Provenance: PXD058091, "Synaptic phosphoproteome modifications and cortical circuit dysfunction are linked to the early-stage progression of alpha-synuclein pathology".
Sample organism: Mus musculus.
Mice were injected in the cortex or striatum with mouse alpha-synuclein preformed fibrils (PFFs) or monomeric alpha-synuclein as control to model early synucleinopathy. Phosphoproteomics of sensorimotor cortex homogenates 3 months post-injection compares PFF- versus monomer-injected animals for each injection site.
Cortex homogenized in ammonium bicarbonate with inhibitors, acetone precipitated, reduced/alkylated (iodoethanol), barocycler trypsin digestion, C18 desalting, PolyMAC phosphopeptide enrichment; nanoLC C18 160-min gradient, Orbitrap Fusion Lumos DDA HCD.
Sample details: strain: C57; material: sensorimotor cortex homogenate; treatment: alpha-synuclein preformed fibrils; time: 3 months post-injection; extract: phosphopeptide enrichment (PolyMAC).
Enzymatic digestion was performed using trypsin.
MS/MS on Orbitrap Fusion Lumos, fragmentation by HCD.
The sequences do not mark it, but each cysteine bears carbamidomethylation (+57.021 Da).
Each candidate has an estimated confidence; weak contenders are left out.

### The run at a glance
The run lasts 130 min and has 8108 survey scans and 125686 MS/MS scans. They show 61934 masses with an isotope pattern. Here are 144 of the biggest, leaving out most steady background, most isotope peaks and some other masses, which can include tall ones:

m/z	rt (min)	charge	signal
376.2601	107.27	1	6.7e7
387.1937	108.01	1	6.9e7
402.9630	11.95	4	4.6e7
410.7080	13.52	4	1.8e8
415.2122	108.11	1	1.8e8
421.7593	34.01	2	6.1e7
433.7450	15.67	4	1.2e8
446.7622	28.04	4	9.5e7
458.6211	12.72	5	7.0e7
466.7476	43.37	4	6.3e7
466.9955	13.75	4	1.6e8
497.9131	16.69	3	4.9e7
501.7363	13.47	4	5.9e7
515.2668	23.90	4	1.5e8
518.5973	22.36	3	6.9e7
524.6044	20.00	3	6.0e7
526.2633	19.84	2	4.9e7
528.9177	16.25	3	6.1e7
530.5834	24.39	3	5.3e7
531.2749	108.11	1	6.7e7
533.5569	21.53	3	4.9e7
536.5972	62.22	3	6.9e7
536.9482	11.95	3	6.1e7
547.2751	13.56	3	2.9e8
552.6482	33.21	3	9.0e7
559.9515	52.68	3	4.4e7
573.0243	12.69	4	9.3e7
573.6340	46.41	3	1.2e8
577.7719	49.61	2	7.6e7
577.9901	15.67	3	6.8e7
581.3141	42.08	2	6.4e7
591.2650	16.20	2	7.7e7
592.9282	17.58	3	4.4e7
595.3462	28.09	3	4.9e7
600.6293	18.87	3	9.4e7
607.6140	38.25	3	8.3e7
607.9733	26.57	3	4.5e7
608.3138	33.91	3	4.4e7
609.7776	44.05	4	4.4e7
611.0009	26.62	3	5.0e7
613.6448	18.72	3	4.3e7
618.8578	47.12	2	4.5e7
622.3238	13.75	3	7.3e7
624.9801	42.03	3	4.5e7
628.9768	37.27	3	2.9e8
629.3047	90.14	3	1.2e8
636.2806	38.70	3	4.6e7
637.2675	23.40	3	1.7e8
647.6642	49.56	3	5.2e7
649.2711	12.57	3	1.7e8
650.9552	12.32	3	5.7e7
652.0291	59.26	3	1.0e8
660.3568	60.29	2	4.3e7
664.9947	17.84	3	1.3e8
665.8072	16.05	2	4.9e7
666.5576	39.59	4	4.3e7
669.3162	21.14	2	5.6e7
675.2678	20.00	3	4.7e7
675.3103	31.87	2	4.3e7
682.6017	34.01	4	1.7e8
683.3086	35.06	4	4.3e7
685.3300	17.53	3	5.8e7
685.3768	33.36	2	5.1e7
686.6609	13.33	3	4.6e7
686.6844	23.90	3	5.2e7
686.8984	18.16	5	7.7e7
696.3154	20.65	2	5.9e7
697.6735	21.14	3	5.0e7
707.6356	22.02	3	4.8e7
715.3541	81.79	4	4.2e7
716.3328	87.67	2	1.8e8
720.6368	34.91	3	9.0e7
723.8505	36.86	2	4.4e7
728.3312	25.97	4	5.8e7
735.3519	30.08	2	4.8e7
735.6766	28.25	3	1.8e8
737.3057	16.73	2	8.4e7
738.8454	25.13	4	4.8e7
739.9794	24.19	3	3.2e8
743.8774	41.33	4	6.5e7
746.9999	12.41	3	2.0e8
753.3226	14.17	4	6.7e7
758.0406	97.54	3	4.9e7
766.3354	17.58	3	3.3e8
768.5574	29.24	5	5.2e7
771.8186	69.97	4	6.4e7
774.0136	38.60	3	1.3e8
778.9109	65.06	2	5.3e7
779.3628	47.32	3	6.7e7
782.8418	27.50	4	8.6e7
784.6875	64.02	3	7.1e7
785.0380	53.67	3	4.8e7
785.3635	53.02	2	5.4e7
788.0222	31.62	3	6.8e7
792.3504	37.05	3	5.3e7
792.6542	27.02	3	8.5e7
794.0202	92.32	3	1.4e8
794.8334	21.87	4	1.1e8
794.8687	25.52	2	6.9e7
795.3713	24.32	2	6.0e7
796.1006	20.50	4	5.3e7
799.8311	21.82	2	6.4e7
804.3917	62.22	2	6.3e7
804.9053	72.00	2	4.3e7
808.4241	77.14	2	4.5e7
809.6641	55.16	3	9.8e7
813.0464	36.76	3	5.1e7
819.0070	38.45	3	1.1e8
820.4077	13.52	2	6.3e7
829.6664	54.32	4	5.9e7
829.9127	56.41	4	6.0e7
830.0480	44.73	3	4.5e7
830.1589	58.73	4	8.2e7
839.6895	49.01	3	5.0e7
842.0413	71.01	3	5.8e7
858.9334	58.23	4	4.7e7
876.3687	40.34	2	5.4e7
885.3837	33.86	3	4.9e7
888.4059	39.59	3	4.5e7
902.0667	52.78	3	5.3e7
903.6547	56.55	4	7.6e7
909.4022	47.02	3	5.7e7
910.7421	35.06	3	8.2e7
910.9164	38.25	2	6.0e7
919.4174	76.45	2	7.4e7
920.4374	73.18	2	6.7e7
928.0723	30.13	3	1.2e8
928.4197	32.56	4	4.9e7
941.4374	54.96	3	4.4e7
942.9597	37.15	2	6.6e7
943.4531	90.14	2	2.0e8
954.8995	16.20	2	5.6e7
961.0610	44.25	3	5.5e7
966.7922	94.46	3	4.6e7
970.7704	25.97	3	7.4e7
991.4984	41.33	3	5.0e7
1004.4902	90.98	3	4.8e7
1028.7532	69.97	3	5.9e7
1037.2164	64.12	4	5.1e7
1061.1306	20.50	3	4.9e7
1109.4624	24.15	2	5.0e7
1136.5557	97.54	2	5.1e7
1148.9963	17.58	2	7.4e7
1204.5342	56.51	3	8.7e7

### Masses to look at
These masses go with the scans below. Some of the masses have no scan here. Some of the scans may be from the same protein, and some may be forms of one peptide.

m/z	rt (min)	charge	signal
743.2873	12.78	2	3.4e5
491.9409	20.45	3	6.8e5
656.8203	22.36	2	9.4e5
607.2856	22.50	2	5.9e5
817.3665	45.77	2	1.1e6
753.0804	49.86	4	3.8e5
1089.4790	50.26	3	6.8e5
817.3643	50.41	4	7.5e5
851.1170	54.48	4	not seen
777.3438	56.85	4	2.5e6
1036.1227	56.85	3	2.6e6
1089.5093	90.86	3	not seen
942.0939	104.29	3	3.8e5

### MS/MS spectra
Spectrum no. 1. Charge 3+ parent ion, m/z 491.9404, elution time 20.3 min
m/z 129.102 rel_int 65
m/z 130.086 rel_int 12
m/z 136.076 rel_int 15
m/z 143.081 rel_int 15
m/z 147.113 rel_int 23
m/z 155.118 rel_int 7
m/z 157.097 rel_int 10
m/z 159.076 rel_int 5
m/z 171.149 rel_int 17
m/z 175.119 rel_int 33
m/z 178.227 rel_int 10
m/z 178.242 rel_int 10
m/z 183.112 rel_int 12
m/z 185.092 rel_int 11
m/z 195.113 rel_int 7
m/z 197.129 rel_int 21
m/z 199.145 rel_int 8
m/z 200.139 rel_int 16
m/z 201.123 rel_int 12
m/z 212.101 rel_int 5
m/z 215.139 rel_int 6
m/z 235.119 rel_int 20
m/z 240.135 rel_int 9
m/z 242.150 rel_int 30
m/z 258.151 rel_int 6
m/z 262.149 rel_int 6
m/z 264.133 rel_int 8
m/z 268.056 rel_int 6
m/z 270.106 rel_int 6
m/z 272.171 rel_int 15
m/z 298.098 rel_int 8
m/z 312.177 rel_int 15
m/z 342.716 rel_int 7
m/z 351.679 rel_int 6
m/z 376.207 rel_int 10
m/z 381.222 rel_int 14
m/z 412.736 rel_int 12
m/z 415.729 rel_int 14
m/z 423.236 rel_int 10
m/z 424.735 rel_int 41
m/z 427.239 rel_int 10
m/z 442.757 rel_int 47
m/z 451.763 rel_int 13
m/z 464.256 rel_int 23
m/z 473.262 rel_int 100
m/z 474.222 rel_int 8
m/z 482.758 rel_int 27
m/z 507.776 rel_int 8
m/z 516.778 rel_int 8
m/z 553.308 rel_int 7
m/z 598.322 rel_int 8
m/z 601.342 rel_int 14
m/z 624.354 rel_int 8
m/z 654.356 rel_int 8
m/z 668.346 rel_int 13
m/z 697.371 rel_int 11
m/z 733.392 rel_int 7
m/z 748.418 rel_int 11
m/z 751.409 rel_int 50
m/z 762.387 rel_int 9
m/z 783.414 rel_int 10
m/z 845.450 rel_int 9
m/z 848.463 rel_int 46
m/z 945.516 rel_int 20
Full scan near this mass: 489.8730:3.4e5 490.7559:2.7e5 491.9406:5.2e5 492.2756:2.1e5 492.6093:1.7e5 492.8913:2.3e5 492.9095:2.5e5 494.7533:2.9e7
Peptide candidates:
1. AAVVTSPPPTTAPHK (almost certain)
Protein: Alpha-adducin (Add1, Q9QYC0)
Ions assigned: 129.102 y1-H2O, 130.086 y1-NH3, 143.081 b2, 147.113 y1, 157.097 internal SP-CO, 171.149 internal VV-CO, 183.112 internal VT-H2O, 185.092 internal SP, 195.113 internal PP, 199.145 internal VV, 201.123 internal VT, 235.119 internal PH, 242.150 b3, 376.207 y7²⁺, 381.222 y3, 415.729 y8-H2O²⁺, 424.735 y8²⁺, 464.256 y9-H2O²⁺, 473.262 y9²⁺, 507.776 y10-H2O²⁺, 516.778 y10²⁺, 553.308 y5, 654.356 y6, 733.392 y7-H2O, 751.409 y7, 848.463 y8, 945.516 y9

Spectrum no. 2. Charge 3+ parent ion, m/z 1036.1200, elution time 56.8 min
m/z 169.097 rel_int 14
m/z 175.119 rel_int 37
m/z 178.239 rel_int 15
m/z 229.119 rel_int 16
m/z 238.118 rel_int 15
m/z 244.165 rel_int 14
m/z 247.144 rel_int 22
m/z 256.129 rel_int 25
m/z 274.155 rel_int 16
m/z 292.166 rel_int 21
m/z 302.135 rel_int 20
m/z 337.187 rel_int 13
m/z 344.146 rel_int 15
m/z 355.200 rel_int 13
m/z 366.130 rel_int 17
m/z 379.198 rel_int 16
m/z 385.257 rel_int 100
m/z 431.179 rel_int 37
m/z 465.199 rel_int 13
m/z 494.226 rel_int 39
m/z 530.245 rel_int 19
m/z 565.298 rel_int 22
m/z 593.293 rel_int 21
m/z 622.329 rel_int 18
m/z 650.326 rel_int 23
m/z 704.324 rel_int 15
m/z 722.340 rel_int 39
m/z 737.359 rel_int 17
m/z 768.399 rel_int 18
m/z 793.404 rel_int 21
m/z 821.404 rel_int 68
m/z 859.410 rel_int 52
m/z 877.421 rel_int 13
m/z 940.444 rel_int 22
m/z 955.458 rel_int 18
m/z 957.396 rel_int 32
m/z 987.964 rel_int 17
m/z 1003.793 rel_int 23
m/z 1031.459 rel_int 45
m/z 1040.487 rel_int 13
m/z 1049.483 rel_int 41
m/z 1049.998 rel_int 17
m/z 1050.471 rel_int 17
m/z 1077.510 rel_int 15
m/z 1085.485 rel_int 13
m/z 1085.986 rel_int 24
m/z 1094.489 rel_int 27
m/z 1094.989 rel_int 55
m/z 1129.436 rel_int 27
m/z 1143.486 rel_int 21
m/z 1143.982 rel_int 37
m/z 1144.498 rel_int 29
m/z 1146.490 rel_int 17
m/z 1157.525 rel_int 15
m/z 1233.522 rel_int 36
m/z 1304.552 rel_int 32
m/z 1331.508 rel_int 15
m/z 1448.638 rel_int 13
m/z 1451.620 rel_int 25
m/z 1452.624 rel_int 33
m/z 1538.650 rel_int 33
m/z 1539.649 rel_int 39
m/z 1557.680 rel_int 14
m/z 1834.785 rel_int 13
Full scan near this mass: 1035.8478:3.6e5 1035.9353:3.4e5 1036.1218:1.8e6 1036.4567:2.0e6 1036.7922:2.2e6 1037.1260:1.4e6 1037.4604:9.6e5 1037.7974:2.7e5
Peptide candidates:
1. KYSDVEVPASVTGHSFASDGDSGTCS[Phospho]PLR (highly likely)
2. KYSDVEVPASVTGHSFASDGDSGT[Phospho]CSPLR (less likely)
3. KYSDVEVPASVTGHSFASDGDS[Phospho]GTCSPLR (less likely)
The fragments leave the site open.
Protein: Alpha-adducin (Add1, Q9QYC0)
Ions assigned, taking the likeliest candidate: 169.097 internal PA, 175.119 y1, 229.119 internal VE, 238.118 internal PAS-H2O, 256.129 internal PAS, 274.155 b2-H2O, 292.166 b2, 302.135 internal SDV, 344.146 internal DVE, 355.200 internal VPAS, 366.130 internal YSD, 379.198 b3, 385.257 y3, 431.179 internal SDVE, 465.199 internal YSDV, 494.226 b4, 565.298 a5, 593.293 b5, 704.324 b6-H2O, 722.340 b6, 821.404 b7, 859.410 y8-H3PO4, 957.396 y8, 1031.459 y10-H3PO4, 1094.489 y22-H3PO4²⁺, 1094.989 y22-H3PO4²⁺ isotope, 1129.436 y10, 1143.486 y22²⁺, 1143.982 y22²⁺ isotope, 1146.490 y11-H3PO4, 1233.522 y12-H3PO4, 1304.552 y13-H3PO4, 1331.508 y12, 1451.620 y14-H3PO4, 1452.624 y14-H3PO4 isotope, 1538.650 y15-H3PO4, 1539.649 y15-H3PO4 isotope

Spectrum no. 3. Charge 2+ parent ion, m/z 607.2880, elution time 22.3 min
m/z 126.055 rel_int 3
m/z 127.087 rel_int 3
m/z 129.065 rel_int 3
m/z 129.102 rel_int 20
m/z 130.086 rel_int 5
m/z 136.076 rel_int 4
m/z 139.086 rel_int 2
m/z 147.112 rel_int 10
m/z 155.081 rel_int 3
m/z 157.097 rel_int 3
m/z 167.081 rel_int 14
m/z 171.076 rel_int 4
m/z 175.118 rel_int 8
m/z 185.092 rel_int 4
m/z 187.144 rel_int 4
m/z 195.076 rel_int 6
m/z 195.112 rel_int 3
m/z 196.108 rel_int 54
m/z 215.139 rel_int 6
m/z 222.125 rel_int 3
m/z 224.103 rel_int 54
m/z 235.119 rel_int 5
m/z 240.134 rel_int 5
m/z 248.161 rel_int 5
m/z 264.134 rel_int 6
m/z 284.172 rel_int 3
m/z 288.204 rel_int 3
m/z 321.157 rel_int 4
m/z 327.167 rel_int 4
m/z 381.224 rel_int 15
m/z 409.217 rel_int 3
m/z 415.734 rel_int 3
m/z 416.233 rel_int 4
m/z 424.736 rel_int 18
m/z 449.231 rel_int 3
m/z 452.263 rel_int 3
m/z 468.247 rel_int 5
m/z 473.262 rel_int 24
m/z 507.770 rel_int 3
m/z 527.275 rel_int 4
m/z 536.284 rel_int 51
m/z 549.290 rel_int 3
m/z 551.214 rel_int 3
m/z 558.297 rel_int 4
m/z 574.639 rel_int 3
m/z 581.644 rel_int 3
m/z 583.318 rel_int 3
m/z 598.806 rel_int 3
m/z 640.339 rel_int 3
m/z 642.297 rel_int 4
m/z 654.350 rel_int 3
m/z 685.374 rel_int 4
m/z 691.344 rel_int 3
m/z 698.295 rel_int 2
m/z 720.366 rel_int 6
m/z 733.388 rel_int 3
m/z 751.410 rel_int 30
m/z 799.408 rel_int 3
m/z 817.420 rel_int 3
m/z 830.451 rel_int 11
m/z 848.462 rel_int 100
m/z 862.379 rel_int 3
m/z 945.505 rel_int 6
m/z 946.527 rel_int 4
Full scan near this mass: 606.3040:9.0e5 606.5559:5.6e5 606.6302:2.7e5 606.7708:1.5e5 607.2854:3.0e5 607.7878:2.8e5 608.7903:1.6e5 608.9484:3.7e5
Compared with scan 1, this peptide measures about 260.24 Da lighter. Shared peaks include that scan's y1, y3, y6, y7, y8, y8²⁺, y9 and y9²⁺.
Peptide candidates:
1. TS[Phospho]PPPTTAPHK (highly likely)
Protein: Alpha-adducin (Add1, Q9QYC0)
Ions assigned: 129.102 y1-H2O, 130.086 y1-NH3, 147.112 y1, 171.076 b2-H3PO4, 195.112 internal PP, 235.119 internal PH, 284.172 y2, 381.224 y3, 415.734 y8-H2O²⁺, 424.736 y8²⁺, 452.263 y4, 468.247 internal PPTTA, 473.262 y9²⁺, 507.770 y10-H3PO4²⁺, 536.284 y5-NH3, 558.297 p-H3PO4²⁺, 654.350 y6, 751.410 y7, 830.451 y8-H2O, 848.462 y8, 945.505 y9

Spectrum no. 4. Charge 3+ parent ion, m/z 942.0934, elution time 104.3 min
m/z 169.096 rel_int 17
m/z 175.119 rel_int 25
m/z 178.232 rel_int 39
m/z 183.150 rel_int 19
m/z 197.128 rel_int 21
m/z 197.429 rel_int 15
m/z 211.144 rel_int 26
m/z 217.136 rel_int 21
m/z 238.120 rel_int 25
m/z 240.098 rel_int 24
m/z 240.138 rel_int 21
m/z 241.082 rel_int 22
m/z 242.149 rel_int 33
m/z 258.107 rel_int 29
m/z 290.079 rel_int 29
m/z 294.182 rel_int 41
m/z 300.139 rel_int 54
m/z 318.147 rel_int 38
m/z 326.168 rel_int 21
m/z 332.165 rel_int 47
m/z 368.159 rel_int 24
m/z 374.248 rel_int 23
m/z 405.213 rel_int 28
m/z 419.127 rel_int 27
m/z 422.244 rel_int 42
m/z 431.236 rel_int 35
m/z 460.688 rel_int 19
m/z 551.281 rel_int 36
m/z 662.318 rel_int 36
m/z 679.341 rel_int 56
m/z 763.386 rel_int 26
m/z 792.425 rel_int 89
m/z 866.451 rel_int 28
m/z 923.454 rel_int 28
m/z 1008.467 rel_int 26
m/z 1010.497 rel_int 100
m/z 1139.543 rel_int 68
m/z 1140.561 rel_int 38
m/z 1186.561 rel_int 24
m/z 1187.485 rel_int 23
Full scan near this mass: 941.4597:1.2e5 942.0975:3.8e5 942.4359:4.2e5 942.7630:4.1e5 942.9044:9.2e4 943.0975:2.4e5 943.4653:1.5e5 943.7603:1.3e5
Peptide candidates:
1. VSMILQS[Phospho]PAFCEELESMIQEQFK (highly likely)
Protein: Alpha-adducin (Add1, Q9QYC0)
Ions assigned: 169.096 b2-H2O, 240.098 internal QE-H2O, 242.149 internal LQ, 258.107 internal QE, 290.079 internal CE, 294.182 y2, 300.139 b3-H2O, 318.147 b3, 332.165 internal SMI, 405.213 y3-NH3, 422.244 y3, 431.236 b4, 551.281 y4, 662.318 y5-NH3, 679.341 y5, 792.425 y6, 923.454 y7, 1010.497 y8, 1139.543 y9

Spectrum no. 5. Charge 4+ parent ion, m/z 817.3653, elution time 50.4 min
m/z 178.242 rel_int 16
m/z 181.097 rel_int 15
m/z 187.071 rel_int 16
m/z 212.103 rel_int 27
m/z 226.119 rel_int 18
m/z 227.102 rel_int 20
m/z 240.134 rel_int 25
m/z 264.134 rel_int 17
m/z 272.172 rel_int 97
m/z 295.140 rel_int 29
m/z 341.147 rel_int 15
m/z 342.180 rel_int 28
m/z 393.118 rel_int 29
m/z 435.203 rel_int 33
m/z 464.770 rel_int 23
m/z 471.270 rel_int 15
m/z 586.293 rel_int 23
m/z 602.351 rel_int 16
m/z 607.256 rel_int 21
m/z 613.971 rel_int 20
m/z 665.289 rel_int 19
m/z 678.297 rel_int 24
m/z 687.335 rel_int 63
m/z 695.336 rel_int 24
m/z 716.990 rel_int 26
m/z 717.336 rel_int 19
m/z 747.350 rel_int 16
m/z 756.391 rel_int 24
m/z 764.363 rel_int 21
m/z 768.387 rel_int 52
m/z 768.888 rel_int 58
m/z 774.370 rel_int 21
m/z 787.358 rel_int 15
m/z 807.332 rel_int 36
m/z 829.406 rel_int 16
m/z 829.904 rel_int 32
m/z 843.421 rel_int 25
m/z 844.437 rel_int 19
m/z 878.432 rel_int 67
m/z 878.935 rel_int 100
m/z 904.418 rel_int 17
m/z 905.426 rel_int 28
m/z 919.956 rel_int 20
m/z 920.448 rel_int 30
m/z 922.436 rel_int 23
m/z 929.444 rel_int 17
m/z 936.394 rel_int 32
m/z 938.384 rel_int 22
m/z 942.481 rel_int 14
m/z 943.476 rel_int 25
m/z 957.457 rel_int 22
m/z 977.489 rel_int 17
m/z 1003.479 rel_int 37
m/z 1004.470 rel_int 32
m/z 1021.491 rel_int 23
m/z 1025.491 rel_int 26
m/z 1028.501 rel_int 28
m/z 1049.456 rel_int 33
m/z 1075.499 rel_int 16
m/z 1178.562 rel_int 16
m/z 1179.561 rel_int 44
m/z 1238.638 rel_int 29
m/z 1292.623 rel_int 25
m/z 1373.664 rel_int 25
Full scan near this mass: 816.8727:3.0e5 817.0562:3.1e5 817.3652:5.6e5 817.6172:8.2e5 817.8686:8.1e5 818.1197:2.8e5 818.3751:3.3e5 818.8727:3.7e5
Peptide candidates:
1. EKS[Phospho]PPDQSAVPNT[Phospho]PPSTPVKLEEAGDGCAK (more likely than not)
2. EKSPPDQS[Phospho]AVPNT[Phospho]PPSTPVKLEEAGDGCAK (less likely)
The fragments leave the site open.
Protein: a variant or close relative of Alpha-adducin (Add1, Q9QYC0)
Ions assigned, taking the likeliest candidate: 240.134 b2-H2O, 341.147 internal PDQ, 393.118 internal PNT[Phospho], 435.203 y4, 607.256 y6, 678.297 y7, 687.335 y13²⁺, 764.363 b7-H3PO4, 807.332 y8, 829.904 y16²⁺, 878.432 y17²⁺, 878.935 y17²⁺ isotope, 919.956 y18-H3PO4²⁺, 922.436 b9-H3PO4, 938.384 b17-H2O²⁺, 1021.491 b10-H3PO4, 1025.491 y20-H3PO4²⁺, 1049.456 y10, 1373.664 y13

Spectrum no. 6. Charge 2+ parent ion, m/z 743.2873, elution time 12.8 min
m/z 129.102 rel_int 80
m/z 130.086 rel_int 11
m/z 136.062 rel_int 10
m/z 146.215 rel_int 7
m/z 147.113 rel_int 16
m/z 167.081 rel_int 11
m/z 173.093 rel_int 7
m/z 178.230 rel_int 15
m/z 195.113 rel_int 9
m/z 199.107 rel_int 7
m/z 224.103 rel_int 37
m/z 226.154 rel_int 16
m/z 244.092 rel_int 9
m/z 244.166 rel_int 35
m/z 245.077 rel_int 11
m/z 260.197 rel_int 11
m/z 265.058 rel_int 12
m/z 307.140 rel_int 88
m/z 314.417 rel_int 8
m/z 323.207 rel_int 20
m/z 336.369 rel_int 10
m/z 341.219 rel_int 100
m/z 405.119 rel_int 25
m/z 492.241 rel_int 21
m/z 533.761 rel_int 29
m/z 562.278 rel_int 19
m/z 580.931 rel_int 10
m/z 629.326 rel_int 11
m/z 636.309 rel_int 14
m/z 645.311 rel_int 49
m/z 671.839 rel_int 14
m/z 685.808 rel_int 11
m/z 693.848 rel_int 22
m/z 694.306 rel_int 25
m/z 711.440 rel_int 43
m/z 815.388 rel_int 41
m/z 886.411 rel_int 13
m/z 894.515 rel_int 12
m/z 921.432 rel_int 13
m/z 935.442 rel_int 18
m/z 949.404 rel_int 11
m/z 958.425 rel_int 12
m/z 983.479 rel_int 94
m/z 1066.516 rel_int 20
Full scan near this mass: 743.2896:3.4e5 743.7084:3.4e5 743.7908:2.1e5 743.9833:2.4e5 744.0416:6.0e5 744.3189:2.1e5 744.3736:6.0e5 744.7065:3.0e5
Peptide candidates:
1. S[Phospho]PGT[Phospho]PAGEGSGSPPK (almost certain)
Protein: Alpha-adducin (Add1, Q9QYC0)
Ions assigned: 129.102 y1-H2O, 130.086 y1-NH3, 147.113 y1, 167.081 b2-H3PO4, 195.113 internal PP, 224.103 b3-H3PO4, 226.154 y2-H2O, 244.092 internal GEG, 244.166 y2, 265.058 b2, 323.207 y3-H2O, 341.219 y3, 405.119 b4-H3PO4, 492.241 y11²⁺, 533.761 y12-H3PO4²⁺, 562.278 y13-H3PO4²⁺, 629.326 y7, 694.306 p-H3PO4²⁺, 815.388 y9, 983.479 y11, 1066.516 y12-H3PO4

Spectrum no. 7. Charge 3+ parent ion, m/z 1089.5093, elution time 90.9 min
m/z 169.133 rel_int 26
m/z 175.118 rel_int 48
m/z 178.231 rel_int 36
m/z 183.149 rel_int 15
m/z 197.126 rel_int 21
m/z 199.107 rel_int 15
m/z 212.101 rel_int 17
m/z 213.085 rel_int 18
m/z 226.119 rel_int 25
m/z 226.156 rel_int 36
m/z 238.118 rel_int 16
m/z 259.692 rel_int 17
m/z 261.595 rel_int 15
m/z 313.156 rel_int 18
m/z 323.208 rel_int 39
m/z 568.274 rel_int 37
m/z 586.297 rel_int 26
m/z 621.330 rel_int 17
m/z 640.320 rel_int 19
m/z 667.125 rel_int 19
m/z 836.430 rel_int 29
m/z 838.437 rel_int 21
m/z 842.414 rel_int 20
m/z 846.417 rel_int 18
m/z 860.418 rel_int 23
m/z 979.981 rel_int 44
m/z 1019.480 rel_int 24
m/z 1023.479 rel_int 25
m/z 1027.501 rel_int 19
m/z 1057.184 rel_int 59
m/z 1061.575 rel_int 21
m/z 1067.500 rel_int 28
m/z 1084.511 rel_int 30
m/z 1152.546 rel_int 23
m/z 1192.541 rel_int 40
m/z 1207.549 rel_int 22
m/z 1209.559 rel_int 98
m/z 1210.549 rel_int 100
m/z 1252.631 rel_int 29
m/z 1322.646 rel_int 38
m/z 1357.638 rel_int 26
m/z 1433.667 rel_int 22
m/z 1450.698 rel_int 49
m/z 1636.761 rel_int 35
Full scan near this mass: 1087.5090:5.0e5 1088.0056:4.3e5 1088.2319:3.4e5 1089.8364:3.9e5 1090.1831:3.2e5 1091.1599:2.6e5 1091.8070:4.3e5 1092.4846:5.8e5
Peptide candidates:
1. SRSPGTPAGEGSGS[Phospho]PPKWQIGEQEFEALMR (more likely than not)
2. SRS[Phospho]PGTPAGEGSGSPPKWQIGEQEFEALMR (less likely)
3. SRSPGTPAGEGS[Phospho]GSPPKWQIGEQEFEALMR (less likely)
The fragments leave the site open.
Protein: Alpha-adducin (Add1, Q9QYC0), if the peptide is right
Ions assigned, taking the likeliest candidate: 175.118 y1, 199.107 internal TP, 226.119 internal PAG, 226.156 internal PK, 313.156 b3-H2O, 323.208 internal PPK, 568.274 b6-H2O, 586.297 b6, 979.981 y16²⁺, 1023.479 y8, 1084.511 b12, 1152.546 y9, 1192.541 y10-NH3, 1209.559 y10, 1210.549 b14-H3PO4, 1322.646 y11, 1433.667 y12-NH3, 1450.698 y12, 1636.761 y13

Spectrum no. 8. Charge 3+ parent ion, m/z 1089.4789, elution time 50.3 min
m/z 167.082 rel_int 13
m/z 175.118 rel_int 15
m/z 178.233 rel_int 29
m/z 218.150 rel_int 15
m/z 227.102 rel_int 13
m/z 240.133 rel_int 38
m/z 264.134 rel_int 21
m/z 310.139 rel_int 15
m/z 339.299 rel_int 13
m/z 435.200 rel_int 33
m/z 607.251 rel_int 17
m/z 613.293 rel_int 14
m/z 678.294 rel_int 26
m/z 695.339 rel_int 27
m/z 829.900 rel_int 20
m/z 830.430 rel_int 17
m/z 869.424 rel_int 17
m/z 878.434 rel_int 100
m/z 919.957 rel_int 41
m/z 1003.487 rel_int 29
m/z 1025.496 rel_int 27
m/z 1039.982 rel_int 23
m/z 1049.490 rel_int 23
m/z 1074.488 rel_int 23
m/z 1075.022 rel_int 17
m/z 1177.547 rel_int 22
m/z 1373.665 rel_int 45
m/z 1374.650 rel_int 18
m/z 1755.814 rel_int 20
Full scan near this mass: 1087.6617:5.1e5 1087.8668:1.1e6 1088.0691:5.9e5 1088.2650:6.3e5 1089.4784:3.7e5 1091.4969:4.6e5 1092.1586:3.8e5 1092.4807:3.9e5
Peptide candidates:
1. EKS[Phospho]PPDQSAVPNT[Phospho]PPSTPVKLEEAGDGCAK (more likely than not)
2. EKSPPDQS[Phospho]AVPNT[Phospho]PPSTPVKLEEAGDGCAK (less likely)
The fragments leave the site open.
Protein: a variant or close relative of Alpha-adducin (Add1, Q9QYC0)
Ions assigned, taking the likeliest candidate: 218.150 y2, 240.133 b2-H2O, 310.139 internal PPD, 435.200 y4, 607.251 y6, 678.294 y7, 829.900 y16²⁺, 869.424 y17-H2O²⁺, 878.434 y17²⁺, 919.957 y18-H3PO4²⁺, 1025.496 y20-H3PO4²⁺, 1074.488 y20²⁺, 1075.022 y21-H3PO4²⁺, 1177.547 y11, 1373.665 y13

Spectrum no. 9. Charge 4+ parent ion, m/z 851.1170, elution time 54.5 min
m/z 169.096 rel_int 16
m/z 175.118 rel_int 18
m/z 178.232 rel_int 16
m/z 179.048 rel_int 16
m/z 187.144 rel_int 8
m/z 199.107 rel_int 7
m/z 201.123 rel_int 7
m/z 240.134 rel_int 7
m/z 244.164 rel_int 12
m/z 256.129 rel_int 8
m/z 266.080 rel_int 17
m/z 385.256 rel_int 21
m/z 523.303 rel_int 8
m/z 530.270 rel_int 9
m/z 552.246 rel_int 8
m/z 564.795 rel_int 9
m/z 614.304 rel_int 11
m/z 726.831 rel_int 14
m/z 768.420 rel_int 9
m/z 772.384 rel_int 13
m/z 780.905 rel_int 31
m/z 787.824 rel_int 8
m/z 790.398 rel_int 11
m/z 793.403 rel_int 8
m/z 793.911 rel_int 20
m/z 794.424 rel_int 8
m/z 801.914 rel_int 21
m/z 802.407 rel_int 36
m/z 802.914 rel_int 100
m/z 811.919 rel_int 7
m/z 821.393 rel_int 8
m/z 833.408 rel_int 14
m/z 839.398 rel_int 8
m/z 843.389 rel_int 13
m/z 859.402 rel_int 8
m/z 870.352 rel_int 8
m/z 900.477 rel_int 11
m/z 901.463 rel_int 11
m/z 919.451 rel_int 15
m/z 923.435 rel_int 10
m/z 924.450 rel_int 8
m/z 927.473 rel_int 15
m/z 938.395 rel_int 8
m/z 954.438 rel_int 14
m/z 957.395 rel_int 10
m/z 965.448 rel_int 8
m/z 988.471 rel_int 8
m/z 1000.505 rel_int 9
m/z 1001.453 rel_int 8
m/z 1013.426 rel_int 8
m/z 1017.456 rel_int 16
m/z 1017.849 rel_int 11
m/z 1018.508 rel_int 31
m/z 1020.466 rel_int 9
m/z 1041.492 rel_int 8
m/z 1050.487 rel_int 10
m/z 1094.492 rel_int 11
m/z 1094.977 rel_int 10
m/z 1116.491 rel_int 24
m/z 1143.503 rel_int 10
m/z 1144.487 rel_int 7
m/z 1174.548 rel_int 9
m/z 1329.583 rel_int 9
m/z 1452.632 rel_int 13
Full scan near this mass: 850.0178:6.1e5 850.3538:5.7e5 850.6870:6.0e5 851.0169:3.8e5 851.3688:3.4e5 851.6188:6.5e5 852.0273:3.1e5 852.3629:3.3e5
Peptide candidates:
1. S[Phospho]KKYSDVEVPASVTGHSFASDGDSGTCS[Phospho]PLR (about even)
2. SKKYS[Phospho]DVEVPASVTGHSFASDGDSGTCS[Phospho]PLR (about even)
The fragments leave the site open.
Protein: Alpha-adducin (Add1, Q9QYC0)
Ions assigned, taking the likeliest candidate: 175.118 y1, 256.129 internal PAS, 385.256 y3, 552.246 y4, 614.304 y5-H3PO4, 726.831 b13-H2O²⁺, 772.384 y7-H3PO4, 790.398 b7-H3PO4, 859.402 y8-H3PO4, 870.352 y7, 919.451 b8-H3PO4, 957.395 y8, 1018.508 b9-H3PO4, 1094.492 y22-H3PO4²⁺, 1116.491 b9

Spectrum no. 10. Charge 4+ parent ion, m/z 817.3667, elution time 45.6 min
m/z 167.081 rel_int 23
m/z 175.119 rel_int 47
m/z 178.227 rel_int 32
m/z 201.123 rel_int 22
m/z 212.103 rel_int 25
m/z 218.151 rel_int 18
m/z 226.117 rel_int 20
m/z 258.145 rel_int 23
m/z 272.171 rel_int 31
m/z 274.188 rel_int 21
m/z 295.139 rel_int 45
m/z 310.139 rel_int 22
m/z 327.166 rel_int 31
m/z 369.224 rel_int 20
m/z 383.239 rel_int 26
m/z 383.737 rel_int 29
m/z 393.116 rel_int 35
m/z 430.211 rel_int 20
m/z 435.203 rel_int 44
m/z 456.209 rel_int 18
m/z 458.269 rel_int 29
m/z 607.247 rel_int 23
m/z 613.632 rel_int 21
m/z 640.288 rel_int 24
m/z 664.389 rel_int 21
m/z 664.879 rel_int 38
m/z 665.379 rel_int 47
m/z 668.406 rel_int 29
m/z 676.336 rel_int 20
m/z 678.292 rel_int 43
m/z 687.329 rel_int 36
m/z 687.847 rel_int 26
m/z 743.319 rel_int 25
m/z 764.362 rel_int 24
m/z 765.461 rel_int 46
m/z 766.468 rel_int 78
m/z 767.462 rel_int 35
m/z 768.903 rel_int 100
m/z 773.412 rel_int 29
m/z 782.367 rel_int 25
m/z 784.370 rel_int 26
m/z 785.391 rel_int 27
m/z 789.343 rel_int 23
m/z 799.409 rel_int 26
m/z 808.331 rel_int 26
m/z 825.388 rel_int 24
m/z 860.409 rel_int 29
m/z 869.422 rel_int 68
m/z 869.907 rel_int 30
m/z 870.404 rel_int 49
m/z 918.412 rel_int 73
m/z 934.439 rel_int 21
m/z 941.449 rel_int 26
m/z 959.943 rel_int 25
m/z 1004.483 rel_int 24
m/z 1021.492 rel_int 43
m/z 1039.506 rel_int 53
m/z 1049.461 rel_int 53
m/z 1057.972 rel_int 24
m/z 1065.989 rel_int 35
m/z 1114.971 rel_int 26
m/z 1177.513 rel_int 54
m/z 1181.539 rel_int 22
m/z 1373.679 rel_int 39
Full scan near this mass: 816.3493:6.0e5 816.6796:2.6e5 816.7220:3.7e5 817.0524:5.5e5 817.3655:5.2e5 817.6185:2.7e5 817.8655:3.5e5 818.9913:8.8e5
Peptide candidates:
1. EKSPPDQSAVPNT[Phospho]PPST[Phospho]PVKLEEAGDGCAK (about even)
2. EKSPPDQSAVPNT[Phospho]PPS[Phospho]TPVKLEEAGDGCAK (less likely)
The fragments leave the site open.
Protein: a variant or close relative of Alpha-adducin (Add1, Q9QYC0), if the peptide is right
Ions assigned, taking the likeliest candidate: 201.123 y2-NH3, 218.151 y2, 258.145 b2, 310.139 internal PPD, 327.166 b3-H2O, 393.116 internal PNT[Phospho], 435.203 y4, 607.247 y6, 678.292 y7, 687.329 y13²⁺, 743.319 y20³⁺, 764.362 b7-H2O, 782.367 b7, 869.422 y17-H3PO4²⁺, 869.907 y16²⁺, 870.404 y16²⁺ isotope, 918.412 y17²⁺, 959.943 y18-H3PO4²⁺, 1021.492 b10-H2O, 1039.506 b10, 1049.461 y10, 1373.679 y13

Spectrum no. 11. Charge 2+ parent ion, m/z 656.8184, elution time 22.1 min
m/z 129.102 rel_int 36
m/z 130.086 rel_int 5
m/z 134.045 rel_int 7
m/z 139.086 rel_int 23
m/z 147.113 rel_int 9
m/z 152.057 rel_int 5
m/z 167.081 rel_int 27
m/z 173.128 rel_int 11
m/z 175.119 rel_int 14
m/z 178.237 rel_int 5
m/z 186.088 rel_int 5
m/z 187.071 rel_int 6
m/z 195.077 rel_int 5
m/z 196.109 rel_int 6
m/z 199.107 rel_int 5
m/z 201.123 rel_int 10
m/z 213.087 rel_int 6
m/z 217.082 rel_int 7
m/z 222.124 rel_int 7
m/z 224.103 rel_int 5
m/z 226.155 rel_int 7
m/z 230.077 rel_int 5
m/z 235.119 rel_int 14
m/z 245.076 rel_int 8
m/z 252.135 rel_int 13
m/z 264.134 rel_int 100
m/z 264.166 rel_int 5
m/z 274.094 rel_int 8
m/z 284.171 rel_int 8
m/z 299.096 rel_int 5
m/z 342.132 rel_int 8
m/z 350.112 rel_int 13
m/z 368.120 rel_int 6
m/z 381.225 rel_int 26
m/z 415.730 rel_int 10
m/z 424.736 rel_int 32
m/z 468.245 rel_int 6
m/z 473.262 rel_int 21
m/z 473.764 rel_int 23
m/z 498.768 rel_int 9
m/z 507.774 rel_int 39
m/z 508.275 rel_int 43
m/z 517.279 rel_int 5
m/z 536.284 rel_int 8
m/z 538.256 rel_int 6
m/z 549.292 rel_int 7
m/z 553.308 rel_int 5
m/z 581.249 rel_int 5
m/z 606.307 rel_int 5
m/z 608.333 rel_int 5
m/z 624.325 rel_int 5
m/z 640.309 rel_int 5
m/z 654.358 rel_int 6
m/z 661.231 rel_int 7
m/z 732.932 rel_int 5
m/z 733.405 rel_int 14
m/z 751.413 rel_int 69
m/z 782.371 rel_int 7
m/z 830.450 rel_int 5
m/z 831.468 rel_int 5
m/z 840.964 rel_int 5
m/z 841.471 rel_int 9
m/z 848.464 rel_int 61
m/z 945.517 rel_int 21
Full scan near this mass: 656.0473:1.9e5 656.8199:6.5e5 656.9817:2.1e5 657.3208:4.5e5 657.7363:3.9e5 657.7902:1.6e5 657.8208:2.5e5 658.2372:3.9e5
Compared with scan 3, the neutral mass is about 99.06 Da heavier. The peaks in common include scan 3's y2, y3, y6, y7, y8, y8²⁺, y9 and y9²⁺.
Peptide candidates:
1. VTS[Phospho]PPPTTAPHK (almost certain)
Protein: Alpha-adducin (Add1, Q9QYC0)
Ions assigned: 129.102 y1-H2O, 130.086 y1-NH3, 147.113 y1, 173.128 a2, 199.107 internal PT, 201.123 b2, 235.119 internal PH, 284.171 y2, 350.112 b3-H2O, 368.120 b3, 381.225 y3, 415.730 y8-H2O²⁺, 424.736 y8²⁺, 468.245 internal PPTTA, 473.262 y9²⁺, 473.764 y9²⁺ isotope, 507.774 y10-H3PO4²⁺, 508.275 y10-H3PO4²⁺ isotope, 536.284 y5-NH3, 553.308 y5, 654.358 y6, 733.405 y7-H2O, 751.413 y7, 830.450 y8-H2O, 848.464 y8, 945.517 y9

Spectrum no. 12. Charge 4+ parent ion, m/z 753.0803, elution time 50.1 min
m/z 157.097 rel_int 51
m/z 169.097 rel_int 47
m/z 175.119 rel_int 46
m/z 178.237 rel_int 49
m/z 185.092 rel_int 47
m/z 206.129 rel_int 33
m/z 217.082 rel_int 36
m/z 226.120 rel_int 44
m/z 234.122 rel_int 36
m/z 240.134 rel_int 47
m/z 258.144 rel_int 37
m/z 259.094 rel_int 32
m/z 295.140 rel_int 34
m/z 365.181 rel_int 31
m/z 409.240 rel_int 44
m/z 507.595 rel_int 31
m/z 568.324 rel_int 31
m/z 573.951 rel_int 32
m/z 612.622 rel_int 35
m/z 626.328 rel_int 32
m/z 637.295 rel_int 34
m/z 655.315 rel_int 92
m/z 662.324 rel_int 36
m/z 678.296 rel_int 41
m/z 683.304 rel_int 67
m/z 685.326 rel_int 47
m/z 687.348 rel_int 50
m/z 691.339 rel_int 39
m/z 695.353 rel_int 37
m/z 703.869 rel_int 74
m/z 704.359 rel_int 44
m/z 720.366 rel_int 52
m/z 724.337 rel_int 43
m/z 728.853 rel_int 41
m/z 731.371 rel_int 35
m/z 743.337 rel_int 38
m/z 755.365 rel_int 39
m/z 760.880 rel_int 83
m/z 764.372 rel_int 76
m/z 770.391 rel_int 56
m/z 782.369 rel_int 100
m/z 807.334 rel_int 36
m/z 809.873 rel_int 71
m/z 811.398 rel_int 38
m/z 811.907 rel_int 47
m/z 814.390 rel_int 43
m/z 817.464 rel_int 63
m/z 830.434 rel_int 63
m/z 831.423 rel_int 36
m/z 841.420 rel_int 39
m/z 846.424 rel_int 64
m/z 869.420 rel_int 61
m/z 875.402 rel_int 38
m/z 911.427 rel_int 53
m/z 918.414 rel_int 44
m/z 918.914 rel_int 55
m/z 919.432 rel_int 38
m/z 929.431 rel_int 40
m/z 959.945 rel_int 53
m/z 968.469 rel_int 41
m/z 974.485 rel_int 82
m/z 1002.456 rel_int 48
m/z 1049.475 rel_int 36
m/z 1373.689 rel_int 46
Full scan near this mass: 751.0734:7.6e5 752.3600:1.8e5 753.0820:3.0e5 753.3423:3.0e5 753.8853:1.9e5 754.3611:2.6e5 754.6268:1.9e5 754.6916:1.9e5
Peptide candidates:
1. SPPDQSAVPNT[Phospho]PPST[Phospho]PVKLEEAGDGCAK (more likely than not)
2. SPPDQSAVPNT[Phospho]PPS[Phospho]TPVKLEEAGDGCAK (less likely)
The fragments leave the site open.
Protein: a variant or close relative of Alpha-adducin (Add1, Q9QYC0)
Ions assigned, taking the likeliest candidate: 157.097 a2, 185.092 b2, 612.622 y17³⁺, 655.315 a7, 678.296 y7, 683.304 b7, 687.348 y13²⁺, 728.853 y14-H3PO4²⁺, 743.337 y20³⁺, 764.372 b8-H2O, 782.369 b8, 807.334 y8, 869.420 y17-H3PO4²⁺, 918.414 y17²⁺, 918.914 y17²⁺ isotope, 959.945 y18-H3PO4²⁺, 1049.475 y10, 1373.689 y13

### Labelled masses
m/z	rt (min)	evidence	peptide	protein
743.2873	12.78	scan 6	S[Phospho]PGT[Phospho]PAGEGSGSPPK	Add1
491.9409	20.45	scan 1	AAVVTSPPPTTAPHK	Add1
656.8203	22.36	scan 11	VTS[Phospho]PPPTTAPHK	Add1
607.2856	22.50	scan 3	TS[Phospho]PPPTTAPHK	Add1
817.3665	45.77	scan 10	EKSPPDQSAVPNT[Phospho]PPST[Phospho]PVKLEEAGDGCAK (uncertain)	a variant or close relative of Add1, if the peptide is right
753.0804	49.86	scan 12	SPPDQSAVPNT[Phospho]PPST[Phospho]PVKLEEAGDGCAK (site uncertain)	a variant or close relative of Add1
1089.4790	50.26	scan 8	EKS[Phospho]PPDQSAVPNT[Phospho]PPSTPVKLEEAGDGCAK (site uncertain)	a variant or close relative of Add1
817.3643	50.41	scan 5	EKS[Phospho]PPDQSAVPNT[Phospho]PPSTPVKLEEAGDGCAK (site uncertain)	a variant or close relative of Add1
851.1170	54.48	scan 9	S[Phospho]KKYSDVEVPASVTGHSFASDGDSGTCS[Phospho]PLR (site uncertain)	Add1
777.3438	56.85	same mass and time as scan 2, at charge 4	KYSDVEVPASVTGHSFASDGDSGTCS[Phospho]PLR (site uncertain)	Add1
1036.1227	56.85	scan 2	KYSDVEVPASVTGHSFASDGDSGTCS[Phospho]PLR (site uncertain)	Add1
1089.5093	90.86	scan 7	SRSPGTPAGEGSGS[Phospho]PPKWQIGEQEFEALMR (uncertain)	Add1, if the peptide is right
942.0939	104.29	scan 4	VSMILQS[Phospho]PAFCEELESMIQEQFK	Add1

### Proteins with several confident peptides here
- Scans 1, 2, 3, 4, 5, 6, 8, 9, 11 and 12: 9 peptides of Alpha-adducin (Add1, Q9QYC0) or of its close relatives. Scans 7 and 10 may belong here too.